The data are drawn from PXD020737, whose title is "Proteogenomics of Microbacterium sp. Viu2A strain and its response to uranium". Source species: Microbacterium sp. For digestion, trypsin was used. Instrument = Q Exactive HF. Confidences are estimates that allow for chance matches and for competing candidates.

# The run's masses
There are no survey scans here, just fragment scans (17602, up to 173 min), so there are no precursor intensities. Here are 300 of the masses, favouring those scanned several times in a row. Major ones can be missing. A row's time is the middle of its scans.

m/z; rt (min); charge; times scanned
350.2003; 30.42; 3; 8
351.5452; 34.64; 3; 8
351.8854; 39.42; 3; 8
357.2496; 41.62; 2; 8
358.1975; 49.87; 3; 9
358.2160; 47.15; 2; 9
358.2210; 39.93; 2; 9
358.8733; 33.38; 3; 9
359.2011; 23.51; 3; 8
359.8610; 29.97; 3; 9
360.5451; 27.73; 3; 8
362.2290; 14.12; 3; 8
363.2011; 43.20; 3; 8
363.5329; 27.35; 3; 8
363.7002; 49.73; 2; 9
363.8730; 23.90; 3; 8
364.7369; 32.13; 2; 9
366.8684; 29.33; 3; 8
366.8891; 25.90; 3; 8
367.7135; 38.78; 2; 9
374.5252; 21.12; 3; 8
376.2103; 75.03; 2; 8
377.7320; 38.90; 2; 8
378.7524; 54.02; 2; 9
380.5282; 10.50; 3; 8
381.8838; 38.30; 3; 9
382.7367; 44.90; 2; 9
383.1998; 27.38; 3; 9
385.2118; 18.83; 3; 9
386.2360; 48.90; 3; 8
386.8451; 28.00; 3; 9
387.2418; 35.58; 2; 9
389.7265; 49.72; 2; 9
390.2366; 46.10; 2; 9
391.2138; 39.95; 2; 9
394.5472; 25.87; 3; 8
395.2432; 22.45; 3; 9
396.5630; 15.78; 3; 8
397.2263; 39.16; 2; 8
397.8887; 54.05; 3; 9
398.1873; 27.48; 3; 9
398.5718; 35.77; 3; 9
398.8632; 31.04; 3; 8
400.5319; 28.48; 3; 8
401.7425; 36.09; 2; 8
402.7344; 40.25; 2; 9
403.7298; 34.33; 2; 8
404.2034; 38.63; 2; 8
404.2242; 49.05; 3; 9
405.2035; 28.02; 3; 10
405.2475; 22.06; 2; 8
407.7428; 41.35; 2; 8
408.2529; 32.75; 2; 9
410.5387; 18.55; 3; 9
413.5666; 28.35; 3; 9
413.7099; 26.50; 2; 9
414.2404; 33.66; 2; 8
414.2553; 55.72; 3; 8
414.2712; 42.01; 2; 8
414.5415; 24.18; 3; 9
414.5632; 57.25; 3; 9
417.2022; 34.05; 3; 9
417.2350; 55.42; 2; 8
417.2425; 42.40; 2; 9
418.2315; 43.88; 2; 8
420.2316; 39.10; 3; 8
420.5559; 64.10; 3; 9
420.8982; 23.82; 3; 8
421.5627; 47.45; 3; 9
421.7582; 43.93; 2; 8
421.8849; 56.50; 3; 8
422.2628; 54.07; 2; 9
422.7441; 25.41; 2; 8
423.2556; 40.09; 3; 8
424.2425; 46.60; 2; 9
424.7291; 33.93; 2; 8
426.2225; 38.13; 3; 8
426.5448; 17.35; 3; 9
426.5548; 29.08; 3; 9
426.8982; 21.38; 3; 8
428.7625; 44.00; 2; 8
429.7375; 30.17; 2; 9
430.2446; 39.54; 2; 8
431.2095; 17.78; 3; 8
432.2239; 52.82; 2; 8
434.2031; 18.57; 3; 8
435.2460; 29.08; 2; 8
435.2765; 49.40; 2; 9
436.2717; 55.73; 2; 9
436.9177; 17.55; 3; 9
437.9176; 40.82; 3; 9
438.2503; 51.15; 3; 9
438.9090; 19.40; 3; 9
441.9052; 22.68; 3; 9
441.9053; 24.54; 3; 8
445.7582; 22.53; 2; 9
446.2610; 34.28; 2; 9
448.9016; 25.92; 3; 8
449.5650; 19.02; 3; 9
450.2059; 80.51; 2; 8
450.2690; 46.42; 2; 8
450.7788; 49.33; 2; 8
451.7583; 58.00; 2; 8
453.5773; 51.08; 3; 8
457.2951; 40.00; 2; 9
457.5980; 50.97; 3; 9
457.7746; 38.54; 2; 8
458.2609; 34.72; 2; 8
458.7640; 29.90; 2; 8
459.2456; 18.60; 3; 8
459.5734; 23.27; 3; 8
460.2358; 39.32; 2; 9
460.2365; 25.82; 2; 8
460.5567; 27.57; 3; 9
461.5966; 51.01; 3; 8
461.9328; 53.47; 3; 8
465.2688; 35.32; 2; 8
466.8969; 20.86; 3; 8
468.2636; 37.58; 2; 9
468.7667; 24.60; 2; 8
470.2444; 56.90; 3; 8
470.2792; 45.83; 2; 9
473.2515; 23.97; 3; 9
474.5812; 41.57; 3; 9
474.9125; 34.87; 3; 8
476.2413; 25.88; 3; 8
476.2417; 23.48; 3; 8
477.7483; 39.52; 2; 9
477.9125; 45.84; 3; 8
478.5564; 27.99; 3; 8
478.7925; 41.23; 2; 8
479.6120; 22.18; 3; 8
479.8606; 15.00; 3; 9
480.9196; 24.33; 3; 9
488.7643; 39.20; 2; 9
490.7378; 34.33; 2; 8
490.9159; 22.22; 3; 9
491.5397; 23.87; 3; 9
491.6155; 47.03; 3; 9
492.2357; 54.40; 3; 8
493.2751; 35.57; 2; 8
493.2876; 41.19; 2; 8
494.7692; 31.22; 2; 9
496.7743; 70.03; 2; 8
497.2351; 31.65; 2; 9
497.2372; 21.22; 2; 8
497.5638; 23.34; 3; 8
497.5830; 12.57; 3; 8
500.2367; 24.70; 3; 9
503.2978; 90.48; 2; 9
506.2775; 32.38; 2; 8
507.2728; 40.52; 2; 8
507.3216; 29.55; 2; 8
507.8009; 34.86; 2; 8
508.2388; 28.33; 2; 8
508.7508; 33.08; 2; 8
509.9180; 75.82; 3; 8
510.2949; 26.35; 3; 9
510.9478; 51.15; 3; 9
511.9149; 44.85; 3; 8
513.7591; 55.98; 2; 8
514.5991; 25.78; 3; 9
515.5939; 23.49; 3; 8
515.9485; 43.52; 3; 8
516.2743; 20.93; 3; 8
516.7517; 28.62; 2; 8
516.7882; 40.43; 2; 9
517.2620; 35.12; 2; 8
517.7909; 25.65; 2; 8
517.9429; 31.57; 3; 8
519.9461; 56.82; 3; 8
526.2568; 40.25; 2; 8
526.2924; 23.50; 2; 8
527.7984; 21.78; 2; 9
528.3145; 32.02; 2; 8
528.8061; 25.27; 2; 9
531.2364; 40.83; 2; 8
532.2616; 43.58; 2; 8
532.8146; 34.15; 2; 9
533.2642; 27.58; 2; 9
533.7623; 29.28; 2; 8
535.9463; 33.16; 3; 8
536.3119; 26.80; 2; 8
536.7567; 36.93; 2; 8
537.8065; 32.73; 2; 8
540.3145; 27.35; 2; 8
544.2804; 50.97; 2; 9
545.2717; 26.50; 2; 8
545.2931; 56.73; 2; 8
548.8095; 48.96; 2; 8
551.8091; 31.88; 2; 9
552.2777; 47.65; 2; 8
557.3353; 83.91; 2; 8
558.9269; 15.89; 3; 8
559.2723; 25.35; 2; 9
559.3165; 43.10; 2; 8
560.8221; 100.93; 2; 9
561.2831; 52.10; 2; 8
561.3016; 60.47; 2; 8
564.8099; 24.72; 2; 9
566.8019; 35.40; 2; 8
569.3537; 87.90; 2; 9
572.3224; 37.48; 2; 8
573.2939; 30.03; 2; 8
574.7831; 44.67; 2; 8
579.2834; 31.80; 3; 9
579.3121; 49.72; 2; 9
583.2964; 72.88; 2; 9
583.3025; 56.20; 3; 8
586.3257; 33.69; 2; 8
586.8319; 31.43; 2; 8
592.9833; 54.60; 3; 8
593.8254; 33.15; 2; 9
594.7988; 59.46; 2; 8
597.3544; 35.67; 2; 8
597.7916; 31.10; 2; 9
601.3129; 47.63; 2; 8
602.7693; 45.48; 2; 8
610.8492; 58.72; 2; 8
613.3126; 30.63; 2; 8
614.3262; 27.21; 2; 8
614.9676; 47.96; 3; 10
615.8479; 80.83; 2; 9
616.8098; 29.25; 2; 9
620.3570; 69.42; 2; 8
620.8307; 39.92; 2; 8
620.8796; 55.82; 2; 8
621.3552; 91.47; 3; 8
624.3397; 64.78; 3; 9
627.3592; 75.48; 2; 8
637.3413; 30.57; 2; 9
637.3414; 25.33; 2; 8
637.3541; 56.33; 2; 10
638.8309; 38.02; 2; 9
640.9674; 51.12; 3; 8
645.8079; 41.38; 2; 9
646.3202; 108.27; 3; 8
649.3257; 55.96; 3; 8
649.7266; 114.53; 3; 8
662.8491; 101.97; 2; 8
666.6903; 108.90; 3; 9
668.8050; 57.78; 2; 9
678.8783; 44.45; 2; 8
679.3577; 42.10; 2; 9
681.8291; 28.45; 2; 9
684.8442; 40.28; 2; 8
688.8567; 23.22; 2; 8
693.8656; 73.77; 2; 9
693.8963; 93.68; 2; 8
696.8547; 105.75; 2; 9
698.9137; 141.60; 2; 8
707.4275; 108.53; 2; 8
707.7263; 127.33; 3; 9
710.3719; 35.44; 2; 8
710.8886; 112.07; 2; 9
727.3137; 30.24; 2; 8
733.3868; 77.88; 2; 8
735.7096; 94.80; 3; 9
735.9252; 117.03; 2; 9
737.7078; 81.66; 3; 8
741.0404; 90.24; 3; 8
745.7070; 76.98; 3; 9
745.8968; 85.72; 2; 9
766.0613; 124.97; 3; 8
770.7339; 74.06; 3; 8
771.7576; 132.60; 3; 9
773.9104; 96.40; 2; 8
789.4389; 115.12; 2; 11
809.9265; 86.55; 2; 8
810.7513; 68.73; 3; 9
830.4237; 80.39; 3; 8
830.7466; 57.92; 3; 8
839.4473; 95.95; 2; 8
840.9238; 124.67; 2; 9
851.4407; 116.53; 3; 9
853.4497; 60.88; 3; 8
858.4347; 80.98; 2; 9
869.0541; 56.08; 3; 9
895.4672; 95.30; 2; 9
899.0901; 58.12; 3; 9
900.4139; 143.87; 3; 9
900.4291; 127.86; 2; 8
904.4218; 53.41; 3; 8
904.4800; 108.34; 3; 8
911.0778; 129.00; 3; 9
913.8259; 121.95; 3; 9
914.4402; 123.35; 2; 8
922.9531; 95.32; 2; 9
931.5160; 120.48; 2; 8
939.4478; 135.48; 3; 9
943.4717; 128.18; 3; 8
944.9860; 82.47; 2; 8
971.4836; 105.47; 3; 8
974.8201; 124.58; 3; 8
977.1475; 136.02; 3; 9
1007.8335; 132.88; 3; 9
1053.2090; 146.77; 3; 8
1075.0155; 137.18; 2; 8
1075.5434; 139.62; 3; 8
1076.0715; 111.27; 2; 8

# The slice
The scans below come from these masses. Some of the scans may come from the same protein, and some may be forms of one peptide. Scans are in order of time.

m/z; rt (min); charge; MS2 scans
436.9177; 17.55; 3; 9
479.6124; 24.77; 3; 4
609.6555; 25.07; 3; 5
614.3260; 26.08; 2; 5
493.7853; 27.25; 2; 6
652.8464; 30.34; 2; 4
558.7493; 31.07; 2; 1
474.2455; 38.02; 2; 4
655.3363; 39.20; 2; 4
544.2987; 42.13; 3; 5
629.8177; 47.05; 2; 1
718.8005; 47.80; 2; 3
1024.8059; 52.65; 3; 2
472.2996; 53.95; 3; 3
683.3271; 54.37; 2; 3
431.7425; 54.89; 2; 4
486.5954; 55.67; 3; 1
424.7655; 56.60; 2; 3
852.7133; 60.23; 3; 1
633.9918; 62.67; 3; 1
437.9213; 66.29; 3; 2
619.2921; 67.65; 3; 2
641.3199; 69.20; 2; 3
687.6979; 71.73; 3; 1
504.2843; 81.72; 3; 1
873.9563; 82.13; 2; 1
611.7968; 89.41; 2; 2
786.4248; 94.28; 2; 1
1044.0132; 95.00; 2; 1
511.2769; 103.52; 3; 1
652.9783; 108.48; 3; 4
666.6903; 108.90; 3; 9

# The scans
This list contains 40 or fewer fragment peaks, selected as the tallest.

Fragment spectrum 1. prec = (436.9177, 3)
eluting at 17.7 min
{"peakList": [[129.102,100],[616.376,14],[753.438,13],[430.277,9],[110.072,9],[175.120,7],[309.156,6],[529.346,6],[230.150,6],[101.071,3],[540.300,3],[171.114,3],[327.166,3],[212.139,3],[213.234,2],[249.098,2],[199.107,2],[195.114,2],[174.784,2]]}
Best hit: TKPTQHSVAALR
Est. probability: 0.98
From: CTP synthase (NMQ05_06785, A0ACD4B9K5, Microbacterium maritypicum)
Explained peaks:
101.07 Q immonium
110.07 H immonium
175.12 y1
212.14 b2-H2O
230.15 b2
309.16 internal PTQ-H2O
327.17 internal PTQ
430.28 y4
529.35 y5
540.30 y10++
616.38 y6
753.44 y7

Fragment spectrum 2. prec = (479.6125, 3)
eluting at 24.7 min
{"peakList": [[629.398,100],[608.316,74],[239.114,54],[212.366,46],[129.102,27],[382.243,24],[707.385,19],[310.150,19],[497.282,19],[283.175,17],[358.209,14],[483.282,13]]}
Best hit: THAIGQVTPGKVTK
Est. probability: 0.90
From: 30S ribosomal protein S1 (rpsA, A0ACD4B9M4, Microbacterium maritypicum)
Explained peaks:
129.10 y1-H2O
239.11 b2
283.18 internal PGK
310.15 b3
382.24 internal PGKV
608.32 b6
629.40 y6
707.39 b7

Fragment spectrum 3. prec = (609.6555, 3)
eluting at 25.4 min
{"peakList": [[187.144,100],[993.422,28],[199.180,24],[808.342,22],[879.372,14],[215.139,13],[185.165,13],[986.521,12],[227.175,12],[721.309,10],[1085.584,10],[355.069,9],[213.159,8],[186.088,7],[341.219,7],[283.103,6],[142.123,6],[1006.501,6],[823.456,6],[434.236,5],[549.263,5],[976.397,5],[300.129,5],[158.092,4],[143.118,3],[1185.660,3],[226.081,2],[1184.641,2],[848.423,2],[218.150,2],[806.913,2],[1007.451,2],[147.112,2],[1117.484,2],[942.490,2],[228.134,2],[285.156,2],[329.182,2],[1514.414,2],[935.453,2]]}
Best hit: TIENGQVVYSRPHQAK
Est. probability: 0.90
From: 50S ribosomal protein L32 (rpmF, A0ACD4B1I9, Microbacterium maritypicum)
Explained peaks:
147.11 y1
158.09 internal GQ-CO
186.09 internal GQ
187.14 a2
215.14 b2
218.15 y2
228.13 internal QV
285.16 internal GQV
300.13 internal NGQ
329.18 y3-NH3
806.91 y14++
823.46 y7
986.52 y8
1085.58 y9
1184.64 y10

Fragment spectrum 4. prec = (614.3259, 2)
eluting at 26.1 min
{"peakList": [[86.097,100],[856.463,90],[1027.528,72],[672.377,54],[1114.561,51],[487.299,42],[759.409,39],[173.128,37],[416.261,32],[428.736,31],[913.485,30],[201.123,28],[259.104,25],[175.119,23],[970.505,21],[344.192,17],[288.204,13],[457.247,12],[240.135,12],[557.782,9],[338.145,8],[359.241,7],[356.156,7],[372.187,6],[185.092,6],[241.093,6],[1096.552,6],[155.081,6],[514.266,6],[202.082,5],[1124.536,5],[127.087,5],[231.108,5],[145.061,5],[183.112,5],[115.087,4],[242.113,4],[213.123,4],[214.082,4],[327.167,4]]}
Best hit: ISGGGPSGQAGALR
Est. probability: 0.99
From: 30S ribosomal protein S9 (rpsI, A0ACD4B938, Microbacterium maritypicum)
Explained peaks:
86.10 L/I immonium
127.09 internal GP-CO
145.06 internal SG
155.08 internal GP
173.13 a2
175.12 y1
183.11 b2-H2O
185.09 internal PS
201.12 b2
202.08 internal SGG
240.14 b3-H2O
242.11 internal GPS
259.10 internal SGGG
288.20 y2
344.19 a5
359.24 y3
372.19 b5
416.26 y4
428.74 y9++
457.25 y10++
487.30 y5
514.27 y12++
557.78 y13++
672.38 y7
759.41 y8
856.46 y9
913.49 y10
970.51 y11
1027.53 y12
1096.55 y13-H2O
1114.56 y13

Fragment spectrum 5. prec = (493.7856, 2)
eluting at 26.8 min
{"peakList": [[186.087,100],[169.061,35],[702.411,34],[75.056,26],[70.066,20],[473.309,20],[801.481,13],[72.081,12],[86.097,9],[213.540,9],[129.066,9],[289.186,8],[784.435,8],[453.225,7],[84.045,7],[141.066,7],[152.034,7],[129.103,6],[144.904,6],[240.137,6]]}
Best hit: GQVTQALAAK
Est. probability: 0.90
From: Phenylalanine--tRNA ligase alpha subunit (pheS, A0A4Y4B6A5, Microbacterium maritypicum)
Explained peaks:
72.08 V immonium
84.05 Q-NH3 immonium
86.10 L/I immonium
129.10 y1-H2O
169.06 b2-NH3
186.09 b2
289.19 y3
473.31 y5
702.41 y7
801.48 y8

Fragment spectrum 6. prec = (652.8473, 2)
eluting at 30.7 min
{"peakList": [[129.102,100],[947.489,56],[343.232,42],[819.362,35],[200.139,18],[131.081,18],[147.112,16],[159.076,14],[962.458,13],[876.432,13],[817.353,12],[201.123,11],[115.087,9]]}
Best hit: SAAKAEEAGFPVK
Est. probability: 0.90
From: Ketol-acid reductoisomerase (ilvC, A0ACD4B1R5, Microbacterium maritypicum)
Explained peaks:
129.10 y1-H2O
131.08 a2
147.11 y1
159.08 b2
200.14 internal AK
343.23 y3
876.43 y8
947.49 y9
962.46 b10

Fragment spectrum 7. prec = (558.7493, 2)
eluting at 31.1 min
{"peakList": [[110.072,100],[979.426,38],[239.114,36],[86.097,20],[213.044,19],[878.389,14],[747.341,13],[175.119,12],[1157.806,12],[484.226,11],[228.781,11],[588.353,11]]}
Best hit: HTMWEEGAR
Est. probability: 0.99
From: Cytochrome bc1 complex Rieske iron-sulfur subunit (F6W70_10195, A0AAD3X840, Microbacterium maritypicum)
Explained peaks:
110.07 H immonium
175.12 y1
239.11 b2
747.34 y6
878.39 y7
979.43 y8

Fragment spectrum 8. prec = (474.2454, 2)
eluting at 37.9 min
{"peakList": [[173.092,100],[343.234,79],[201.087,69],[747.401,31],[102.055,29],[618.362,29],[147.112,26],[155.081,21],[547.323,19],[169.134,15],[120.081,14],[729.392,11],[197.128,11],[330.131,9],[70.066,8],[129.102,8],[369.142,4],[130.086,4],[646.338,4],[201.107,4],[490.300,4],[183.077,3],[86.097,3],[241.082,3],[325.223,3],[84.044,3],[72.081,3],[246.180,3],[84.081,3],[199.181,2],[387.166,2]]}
Best hit: AEEAGFPVK
Est. probability: 0.99
From: Ketol-acid reductoisomerase (ilvC, A0ACD4B1R5, Microbacterium maritypicum)
Explained peaks:
70.07 P immonium
72.08 V immonium
84.04 E-H2O immonium
84.08 K-NH3 immonium
102.06 E immonium
120.08 F immonium
129.10 y1-H2O
130.09 y1-NH3
147.11 y1
169.13 internal PV-CO
173.09 a2
183.08 b2-H2O
197.13 internal PV
201.09 b2
246.18 y2
325.22 y3-H2O
330.13 b3
343.23 y3
490.30 y4
547.32 y5
618.36 y6
729.39 y7-H2O
747.40 y7

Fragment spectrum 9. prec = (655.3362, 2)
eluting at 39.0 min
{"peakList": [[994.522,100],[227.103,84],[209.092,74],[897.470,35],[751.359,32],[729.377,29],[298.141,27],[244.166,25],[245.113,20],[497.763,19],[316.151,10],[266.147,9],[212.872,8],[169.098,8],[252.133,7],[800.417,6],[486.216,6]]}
Best hit: (+42.01)-TTAPPAPASTEPK
Est. probability: 0.99
From: NCS2 family permease (NMQ05_05490, A0ACD4B9J7, Microbacterium maritypicum)
Explained peaks:
169.10 internal AP
227.10 b2-H2O
244.17 y2
245.11 b2
298.14 b3-H2O
316.15 b3
497.76 y10++
729.38 y7
800.42 y8
897.47 y9
994.52 y10

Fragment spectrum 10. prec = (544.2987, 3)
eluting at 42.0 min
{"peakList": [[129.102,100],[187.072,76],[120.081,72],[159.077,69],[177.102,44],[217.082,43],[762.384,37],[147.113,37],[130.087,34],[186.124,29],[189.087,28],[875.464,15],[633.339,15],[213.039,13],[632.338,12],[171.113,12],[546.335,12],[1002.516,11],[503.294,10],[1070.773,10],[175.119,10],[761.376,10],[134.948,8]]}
Best hit: unknown

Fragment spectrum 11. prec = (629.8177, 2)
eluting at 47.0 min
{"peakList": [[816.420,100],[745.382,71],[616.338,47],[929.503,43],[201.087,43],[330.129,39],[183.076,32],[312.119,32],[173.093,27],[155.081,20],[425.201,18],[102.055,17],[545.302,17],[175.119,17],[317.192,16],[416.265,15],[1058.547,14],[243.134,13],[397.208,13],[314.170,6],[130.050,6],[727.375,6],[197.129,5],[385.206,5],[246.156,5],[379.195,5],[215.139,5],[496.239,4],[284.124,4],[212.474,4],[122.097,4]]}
Best hit: EAELAEAEVAAR
Est. probability: 0.99
From: Phenylalanine--tRNA ligase alpha subunit (pheS, A0A4Y4B6A5, Microbacterium maritypicum)
Explained peaks:
102.06 a1
173.09 a2
175.12 y1
183.08 b2-H2O
201.09 b2
215.14 internal EL-CO
243.13 internal EL
246.16 y2
312.12 b3-H2O
314.17 internal AEL
317.19 y3
330.13 b3
385.21 internal AELA
416.27 y4
425.20 b4-H2O
496.24 b5-H2O
545.30 y5
616.34 y6
727.38 y7-H2O
745.38 y7
816.42 y8
929.50 y9
1058.55 y10

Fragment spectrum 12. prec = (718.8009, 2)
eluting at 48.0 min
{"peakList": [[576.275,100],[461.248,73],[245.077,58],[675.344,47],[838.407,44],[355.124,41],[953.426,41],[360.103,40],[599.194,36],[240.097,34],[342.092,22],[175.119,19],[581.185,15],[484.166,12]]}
Best hit: (-17.03)-QQDEDYVDGSAAR
Est. probability: 0.99
From: Ketol-acid reductoisomerase (ilvC, A0ACD4B1R5, Microbacterium maritypicum)
Explained peaks:
175.12 y1
240.10 b2
245.08 internal DE
342.09 internal DED-H2O
355.12 b3
360.10 internal DED
461.25 y5
484.17 b4
576.28 y6
581.19 b5-H2O
599.19 b5
675.34 y7
838.41 y8
953.43 y9

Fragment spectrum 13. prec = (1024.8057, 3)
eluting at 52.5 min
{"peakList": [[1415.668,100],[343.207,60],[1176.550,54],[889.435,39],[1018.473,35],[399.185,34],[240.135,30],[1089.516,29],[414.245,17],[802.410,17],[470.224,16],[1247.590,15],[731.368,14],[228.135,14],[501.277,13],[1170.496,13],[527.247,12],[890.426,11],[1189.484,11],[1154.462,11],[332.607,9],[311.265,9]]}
Best hit: unknown

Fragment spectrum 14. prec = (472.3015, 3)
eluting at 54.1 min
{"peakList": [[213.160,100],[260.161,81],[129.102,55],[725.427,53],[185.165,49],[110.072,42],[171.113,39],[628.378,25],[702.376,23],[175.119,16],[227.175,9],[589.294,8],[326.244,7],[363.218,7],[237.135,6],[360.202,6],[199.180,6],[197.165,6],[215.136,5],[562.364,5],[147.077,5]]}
Best hit: KILVVHPPTLAAR
Est. probability: 0.90
From: 3-dehydroquinate synthase (aroB, A0AAD3ZZV6, Microbacterium maritypicum)
Explained peaks:
110.07 H immonium
175.12 y1
326.24 internal ILV
363.22 y7++
628.38 y6
725.43 y7

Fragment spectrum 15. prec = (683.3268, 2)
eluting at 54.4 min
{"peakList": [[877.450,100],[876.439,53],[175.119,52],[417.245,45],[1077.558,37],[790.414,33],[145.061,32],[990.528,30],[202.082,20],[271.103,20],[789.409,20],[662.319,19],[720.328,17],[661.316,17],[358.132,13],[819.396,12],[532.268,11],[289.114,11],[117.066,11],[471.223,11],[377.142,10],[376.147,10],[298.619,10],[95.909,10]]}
Best hit: no peptide assigned

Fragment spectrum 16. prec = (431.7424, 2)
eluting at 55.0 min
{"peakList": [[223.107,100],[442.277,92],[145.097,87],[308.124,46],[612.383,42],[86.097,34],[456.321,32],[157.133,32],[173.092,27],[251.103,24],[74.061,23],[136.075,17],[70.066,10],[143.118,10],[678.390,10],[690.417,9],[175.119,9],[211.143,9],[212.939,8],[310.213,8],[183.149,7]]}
Best hit: SYGIPIGR
Est. probability: 0.99
From: Extracellular solute-binding protein (NMQ05_15380, A0ACD4B4I1, Microbacterium maritypicum)
Explained peaks:
70.07 P immonium
86.10 L/I immonium
136.08 Y immonium
175.12 y1
183.15 internal IP-CO
211.14 internal IP
223.11 a2
251.10 b2
308.12 b3
442.28 y4
612.38 y6

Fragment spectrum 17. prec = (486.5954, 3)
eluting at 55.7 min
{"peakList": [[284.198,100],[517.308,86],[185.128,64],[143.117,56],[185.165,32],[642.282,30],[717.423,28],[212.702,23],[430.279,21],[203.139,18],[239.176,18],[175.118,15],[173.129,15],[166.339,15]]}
Best hit: ARPDDSVSLSALAR
Est. probability: 0.90
From: Bifunctional [glutamine synthetase] adenylyltransferase/[glutamine synthetase]-adenylyl-L-tyrosine phosphorylase (F6W70_08990, A0AAD4A0E2, Microbacterium maritypicum)
Explained peaks:
175.12 y1
430.28 y4
517.31 y5
642.28 b6
717.42 y7

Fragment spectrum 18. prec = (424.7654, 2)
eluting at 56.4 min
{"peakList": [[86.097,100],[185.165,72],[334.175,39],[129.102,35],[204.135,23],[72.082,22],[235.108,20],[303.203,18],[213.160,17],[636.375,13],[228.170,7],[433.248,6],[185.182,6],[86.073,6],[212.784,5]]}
Best hit: IVSFVVKG
Est. probability: 0.90
From: Leucine--tRNA ligase (leuS, A0A4Y4B777, Microbacterium maritypicum)
Explained peaks:
72.08 V immonium
86.10 L/I immonium
185.17 a2
204.14 y2
213.16 b2
228.17 internal VK
235.11 internal SF
303.20 y3
334.18 internal VSF
433.25 internal VSFV
636.38 y6

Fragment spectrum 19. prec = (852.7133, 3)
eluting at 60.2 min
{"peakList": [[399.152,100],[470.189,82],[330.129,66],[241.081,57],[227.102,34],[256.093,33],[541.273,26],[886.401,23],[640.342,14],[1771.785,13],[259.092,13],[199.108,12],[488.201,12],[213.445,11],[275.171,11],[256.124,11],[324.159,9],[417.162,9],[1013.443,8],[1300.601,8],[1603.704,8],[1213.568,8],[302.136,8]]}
Best hit: (+42.01)-TDASAAPEPASTDSSLEEDVHEQK
Est. probability: 0.99
From: Lysine--tRNA ligase (lysS, A0ACD4B866, Microbacterium maritypicum)
Explained peaks:
199.11 internal PE-CO
227.10 internal PE
241.08 b2-H2O
259.09 b2
275.17 y2
302.14 a3
330.13 b3
399.15 b4-H2O
417.16 b4
470.19 b5-H2O
488.20 b5
541.27 y4
640.34 y5
886.40 y16++
1013.44 y8
1213.57 y10
1300.60 y11
1603.70 y14
1771.79 y16

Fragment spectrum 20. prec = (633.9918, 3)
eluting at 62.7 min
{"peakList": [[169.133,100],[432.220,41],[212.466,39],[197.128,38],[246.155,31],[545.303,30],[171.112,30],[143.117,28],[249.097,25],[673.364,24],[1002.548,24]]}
Best hit: VAPVMTRDEVEQLGEAR
Est. probability: 0.90
From: GntR family transcriptional regulator (PWF71_02420, A0AAJ6AP43, Microbacterium maritypicum)
Explained peaks:
143.12 a2
169.13 internal PV-CO
171.11 b2
197.13 internal PV
246.16 y2
432.22 y4
545.30 y5
673.36 y6

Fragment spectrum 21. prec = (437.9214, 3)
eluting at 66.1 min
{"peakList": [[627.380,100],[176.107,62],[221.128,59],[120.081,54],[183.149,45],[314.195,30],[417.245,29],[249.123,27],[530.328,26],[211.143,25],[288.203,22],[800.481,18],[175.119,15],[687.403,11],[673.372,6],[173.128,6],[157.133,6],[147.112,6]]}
Best hit: RAAAAPTKEQLR
Est. probability: 0.45
Could also be: PLAANEKGELLR via the M+1 peak (0.10)
From: LamG domain-containing protein (NMQ05_09995, A0ACD4B1Q6, Microbacterium maritypicum), if the peptide is right
Explained peaks, assuming the first:
175.12 y1
221.13 b5++
288.20 y2

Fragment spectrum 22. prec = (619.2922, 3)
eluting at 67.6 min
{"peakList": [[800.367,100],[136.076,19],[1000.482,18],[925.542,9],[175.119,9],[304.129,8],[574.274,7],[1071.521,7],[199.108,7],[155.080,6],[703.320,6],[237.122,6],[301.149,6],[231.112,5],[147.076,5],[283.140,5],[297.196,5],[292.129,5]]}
Best hit: SSFTYAGAATVPEFHDR
Est. probability: 0.90
From: GMP reductase (guaB1, A0AAD3ZZP7, Microbacterium maritypicum)
Explained peaks:
136.08 Y immonium
147.08 a2
175.12 y1
292.13 internal YAG
301.15 internal GAAT
304.13 b3-H2O
574.27 y4
703.32 y5
800.37 y6
1000.48 y8
1071.52 y9

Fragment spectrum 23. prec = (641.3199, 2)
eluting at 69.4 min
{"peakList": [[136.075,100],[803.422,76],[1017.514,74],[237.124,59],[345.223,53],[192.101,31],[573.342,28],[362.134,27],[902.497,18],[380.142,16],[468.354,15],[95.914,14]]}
Best hit: YTDVTELDGLR
Est. probability: 0.99
From: ATP phosphoribosyltransferase (hisG, A0AAJ5VED9, Microbacterium maritypicum)
Explained peaks:
136.08 Y immonium
237.12 a2
345.22 y3
362.13 b3-H2O
380.14 b3
573.34 y5
803.42 y7
902.50 y8
1017.51 y9

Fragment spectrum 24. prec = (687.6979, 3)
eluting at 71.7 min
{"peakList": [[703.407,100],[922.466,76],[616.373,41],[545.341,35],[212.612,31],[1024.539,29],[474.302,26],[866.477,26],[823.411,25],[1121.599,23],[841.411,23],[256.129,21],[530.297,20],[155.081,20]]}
Best hit: VSAPHTFTVPGTYSAAVTVR
Est. probability: 0.90
From: GH92 family glycosyl hydrolase (PWF71_00085, A0AAJ6ANF5, Microbacterium maritypicum)
Explained peaks:
155.08 internal PG
256.13 internal SAP
474.30 y4
545.34 y5
616.37 y6
703.41 y7
823.41 b8-H2O
841.41 b8
866.48 y8
922.47 b9-H2O
1024.54 y10
1121.60 y11

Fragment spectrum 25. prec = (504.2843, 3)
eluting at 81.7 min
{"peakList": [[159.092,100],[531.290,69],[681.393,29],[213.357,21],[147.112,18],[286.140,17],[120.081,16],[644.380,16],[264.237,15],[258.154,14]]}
Best hit: SPKPSLAWLGEVAR
Est. probability: 0.60
From: Glycoside hydrolase family 1 protein (F6W70_04565, A0AAD3X3M7, Microbacterium maritypicum), if the peptide is right
Explained peaks:
159.09 W immonium
286.14 internal GEV
531.29 y5
644.38 y6
681.39 b7

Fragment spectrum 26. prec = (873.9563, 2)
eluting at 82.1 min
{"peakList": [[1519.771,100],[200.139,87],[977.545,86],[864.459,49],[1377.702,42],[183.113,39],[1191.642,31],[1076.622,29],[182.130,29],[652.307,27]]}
Best hit: QVAAGEDVILVDQYAR
Est. probability: 0.90
From: SGNH/GDSL hydrolase family protein (F6W70_16070, A0AAD3WZN1, Microbacterium maritypicum)
Explained peaks:
200.14 a2
652.31 y5
864.46 y7
977.55 y8
1076.62 y9
1191.64 y10
1377.70 y12
1519.77 y14

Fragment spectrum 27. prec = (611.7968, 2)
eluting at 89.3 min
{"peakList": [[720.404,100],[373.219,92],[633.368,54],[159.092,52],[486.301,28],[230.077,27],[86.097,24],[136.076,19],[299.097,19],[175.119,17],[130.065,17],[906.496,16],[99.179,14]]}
Best hit: DNSWSFIPTR
Est. probability: 0.99
From: Cytochrome c oxidase subunit II (coxB, A0ACD4B9L5, Microbacterium maritypicum)
Explained peaks:
86.10 L/I immonium
159.09 W immonium
175.12 y1
230.08 b2
299.10 b3-H2O
373.22 y3
486.30 y4
633.37 y5
720.40 y6

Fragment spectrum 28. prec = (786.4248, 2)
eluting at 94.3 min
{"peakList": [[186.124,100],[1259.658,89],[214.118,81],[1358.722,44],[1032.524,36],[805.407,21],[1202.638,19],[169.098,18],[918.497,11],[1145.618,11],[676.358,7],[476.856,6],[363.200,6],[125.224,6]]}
Best hit: NVVGGLNLEEALTSR
Est. probability: 0.99
From: SPFH/Band 7/PHB domain protein (NMQ05_09130, A0ACD4BBE4, Microbacterium maritypicum)
Explained peaks:
186.12 a2
214.12 b2
363.20 y3
676.36 y6
805.41 y7
918.50 y8
1032.52 y9
1145.62 y10
1202.64 y11
1259.66 y12
1358.72 y13

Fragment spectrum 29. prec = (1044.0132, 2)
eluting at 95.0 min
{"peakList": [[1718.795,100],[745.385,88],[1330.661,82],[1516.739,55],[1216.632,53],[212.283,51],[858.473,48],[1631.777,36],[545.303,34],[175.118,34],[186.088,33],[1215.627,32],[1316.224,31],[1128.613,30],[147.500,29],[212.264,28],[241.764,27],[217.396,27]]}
Best hit: GAGLASDWNSGNVIAEQIER
Est. probability: 0.90
From: GMP synthase [glutamine-hydrolyzing] (guaA, A0AAD3ZXZ8, Microbacterium maritypicum)
Explained peaks:
175.12 y1
186.09 b3
545.30 y4
745.39 y6
858.47 y7
1128.61 y10
1215.63 y11

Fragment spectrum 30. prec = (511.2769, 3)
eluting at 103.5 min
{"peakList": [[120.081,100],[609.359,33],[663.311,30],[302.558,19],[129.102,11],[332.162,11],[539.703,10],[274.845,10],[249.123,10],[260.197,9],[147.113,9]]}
Best hit: SGKFNEFLTTFLK
Est. probability: 0.90
From: Iron-sulfur cluster-binding protein, RIESKE family (F6W70_08500, A0A4Y4B5T9, Microbacterium maritypicum)
Explained peaks:
120.08 F immonium
129.10 y1-H2O
147.11 y1
249.12 internal TF
260.20 y2
332.16 b6++
609.36 y5
663.31 b6

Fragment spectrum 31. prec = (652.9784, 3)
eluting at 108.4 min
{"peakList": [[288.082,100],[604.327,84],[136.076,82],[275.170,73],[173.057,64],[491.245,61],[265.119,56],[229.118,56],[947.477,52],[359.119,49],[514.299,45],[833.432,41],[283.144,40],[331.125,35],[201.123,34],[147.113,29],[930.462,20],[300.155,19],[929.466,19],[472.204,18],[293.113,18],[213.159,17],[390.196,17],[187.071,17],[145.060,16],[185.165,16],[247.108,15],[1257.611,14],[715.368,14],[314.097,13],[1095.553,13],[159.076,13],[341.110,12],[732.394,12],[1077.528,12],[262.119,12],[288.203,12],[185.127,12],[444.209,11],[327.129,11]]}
Best hit: GDDALVEYFNTQLTDGAK
Est. probability: 0.99
From: ABC transporter substrate-binding protein (F6W70_15615, A0A4Y4B383, Microbacterium maritypicum)
Explained peaks:
136.08 Y immonium
145.06 a2
147.11 y1
159.08 internal DA-CO
173.06 b2
185.13 internal AL
185.17 internal LV-CO
187.07 internal DA
201.12 y2-NH3
213.16 internal LV
229.12 internal VE
262.12 internal FN
265.12 internal EY-CO
275.17 y3
288.08 b3
293.11 internal EY
300.16 internal DAL
331.13 a4
341.11 b4-H2O
359.12 b4
390.20 y4
444.21 a5
472.20 b5
491.25 y5
604.33 y6
715.37 y7-NH3
732.39 y7
833.43 y8
929.47 y9-H2O
930.46 y9-NH3
947.48 y9
1077.53 y10-NH3
1257.61 y11

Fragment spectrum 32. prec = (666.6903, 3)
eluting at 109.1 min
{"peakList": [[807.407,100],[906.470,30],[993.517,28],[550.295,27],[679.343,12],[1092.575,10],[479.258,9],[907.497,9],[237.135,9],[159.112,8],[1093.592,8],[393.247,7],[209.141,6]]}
Best hit: HVELAEQVVSVGEEVFVK
Est. probability: 0.99
From: 30S ribosomal protein S1 (rpsA, A0ACD4B9M4, Microbacterium maritypicum)
Explained peaks:
209.14 a2
237.14 b2
393.25 y3
479.26 b4
550.30 b5
679.34 b6
807.41 b7
906.47 b8
993.52 y9
1092.58 b10

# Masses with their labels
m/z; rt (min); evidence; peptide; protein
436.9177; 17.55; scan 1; TKPTQHSVAALR; CTP synthase (A0ACD4B9K5)
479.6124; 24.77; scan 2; THAIGQVTPGKVTK; rpsA
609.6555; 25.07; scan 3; TIENGQVVYSRPHQAK; rpmF
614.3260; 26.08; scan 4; ISGGGPSGQAGALR; rpsI
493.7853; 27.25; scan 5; GQVTQALAAK; pheS
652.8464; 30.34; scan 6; SAAKAEEAGFPVK; ilvC
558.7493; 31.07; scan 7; HTMWEEGAR; Cytochrome bc1 complex Rieske iron-sulfur subunit (A0AAD3X840)
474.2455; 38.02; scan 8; AEEAGFPVK; ilvC
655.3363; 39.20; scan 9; (+42.01)-TTAPPAPASTEPK; NCS2 family permease (A0ACD4B9J7)
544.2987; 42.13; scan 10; unlabelled; -
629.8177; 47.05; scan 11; EAELAEAEVAAR; pheS
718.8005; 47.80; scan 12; (-17.03)-QQDEDYVDGSAAR; ilvC
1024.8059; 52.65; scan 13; unlabelled; -
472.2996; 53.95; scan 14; KILVVHPPTLAAR; aroB
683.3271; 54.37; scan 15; unlabelled; -
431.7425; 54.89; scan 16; SYGIPIGR; Extracellular solute-binding protein (A0ACD4B4I1)
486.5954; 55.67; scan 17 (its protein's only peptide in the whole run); ARPDDSVSLSALAR; Bifunctional [glutamine synthetase] adenylyltransferase/[glutamine synthetase]-adenylyl-L-tyrosine phosphorylase (A0AAD4A0E2) (rests on one peptide)
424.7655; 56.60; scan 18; IVSFVVKG; leuS
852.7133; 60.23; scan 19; (+42.01)-TDASAAPEPASTDSSLEEDVHEQK; lysS
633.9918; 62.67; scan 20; VAPVMTRDEVEQLGEAR; GntR family transcriptional regulator (A0AAJ6AP43)
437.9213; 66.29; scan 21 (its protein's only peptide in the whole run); RAAAAPTKEQLR (only a guess); LamG domain-containing protein (A0ACD4B1Q6), if the peptide is right (rests on one peptide)
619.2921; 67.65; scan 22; SSFTYAGAATVPEFHDR; guaB1
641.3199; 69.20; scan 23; YTDVTELDGLR; hisG
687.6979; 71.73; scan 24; VSAPHTFTVPGTYSAAVTVR; GH92 family glycosyl hydrolase (A0AAJ6ANF5)
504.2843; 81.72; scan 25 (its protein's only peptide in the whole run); SPKPSLAWLGEVAR (uncertain); Glycoside hydrolase family 1 protein (A0AAD3X3M7), if the peptide is right (rests on one peptide)
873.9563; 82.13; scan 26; QVAAGEDVILVDQYAR; SGNH/GDSL hydrolase family protein (A0AAD3WZN1)
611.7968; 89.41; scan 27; DNSWSFIPTR; coxB
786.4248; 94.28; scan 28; NVVGGLNLEEALTSR; SPFH/Band 7/PHB domain protein (A0ACD4BBE4)
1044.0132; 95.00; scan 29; GAGLASDWNSGNVIAEQIER; guaA
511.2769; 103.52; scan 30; SGKFNEFLTTFLK; Iron-sulfur cluster-binding protein, RIESKE family (A0A4Y4B5T9)
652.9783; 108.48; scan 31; GDDALVEYFNTQLTDGAK; ABC transporter substrate-binding protein (A0A4Y4B383)
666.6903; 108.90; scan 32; HVELAEQVVSVGEEVFVK; rpsA

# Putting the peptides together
- Scans 2 and 32: 2 peptides of 30S ribosomal protein S1 (rpsA, A0ACD4B9M4, Microbacterium maritypicum). These scans cover residues 292-305 and 332-349 of its 484 residues.
- Scans 5 and 11: 2 peptides of Phenylalanine--tRNA ligase alpha subunit (pheS, A0A4Y4B6A5, Microbacterium maritypicum). These scans cover residues 81-102 of its 354 residues.
- Scans 6, 8 and 12: 3 peptides of Ketol-acid reductoisomerase (ilvC, A0ACD4B1R5, Microbacterium maritypicum). These scans cover residues 54-66 and 330-342 of its 342 residues.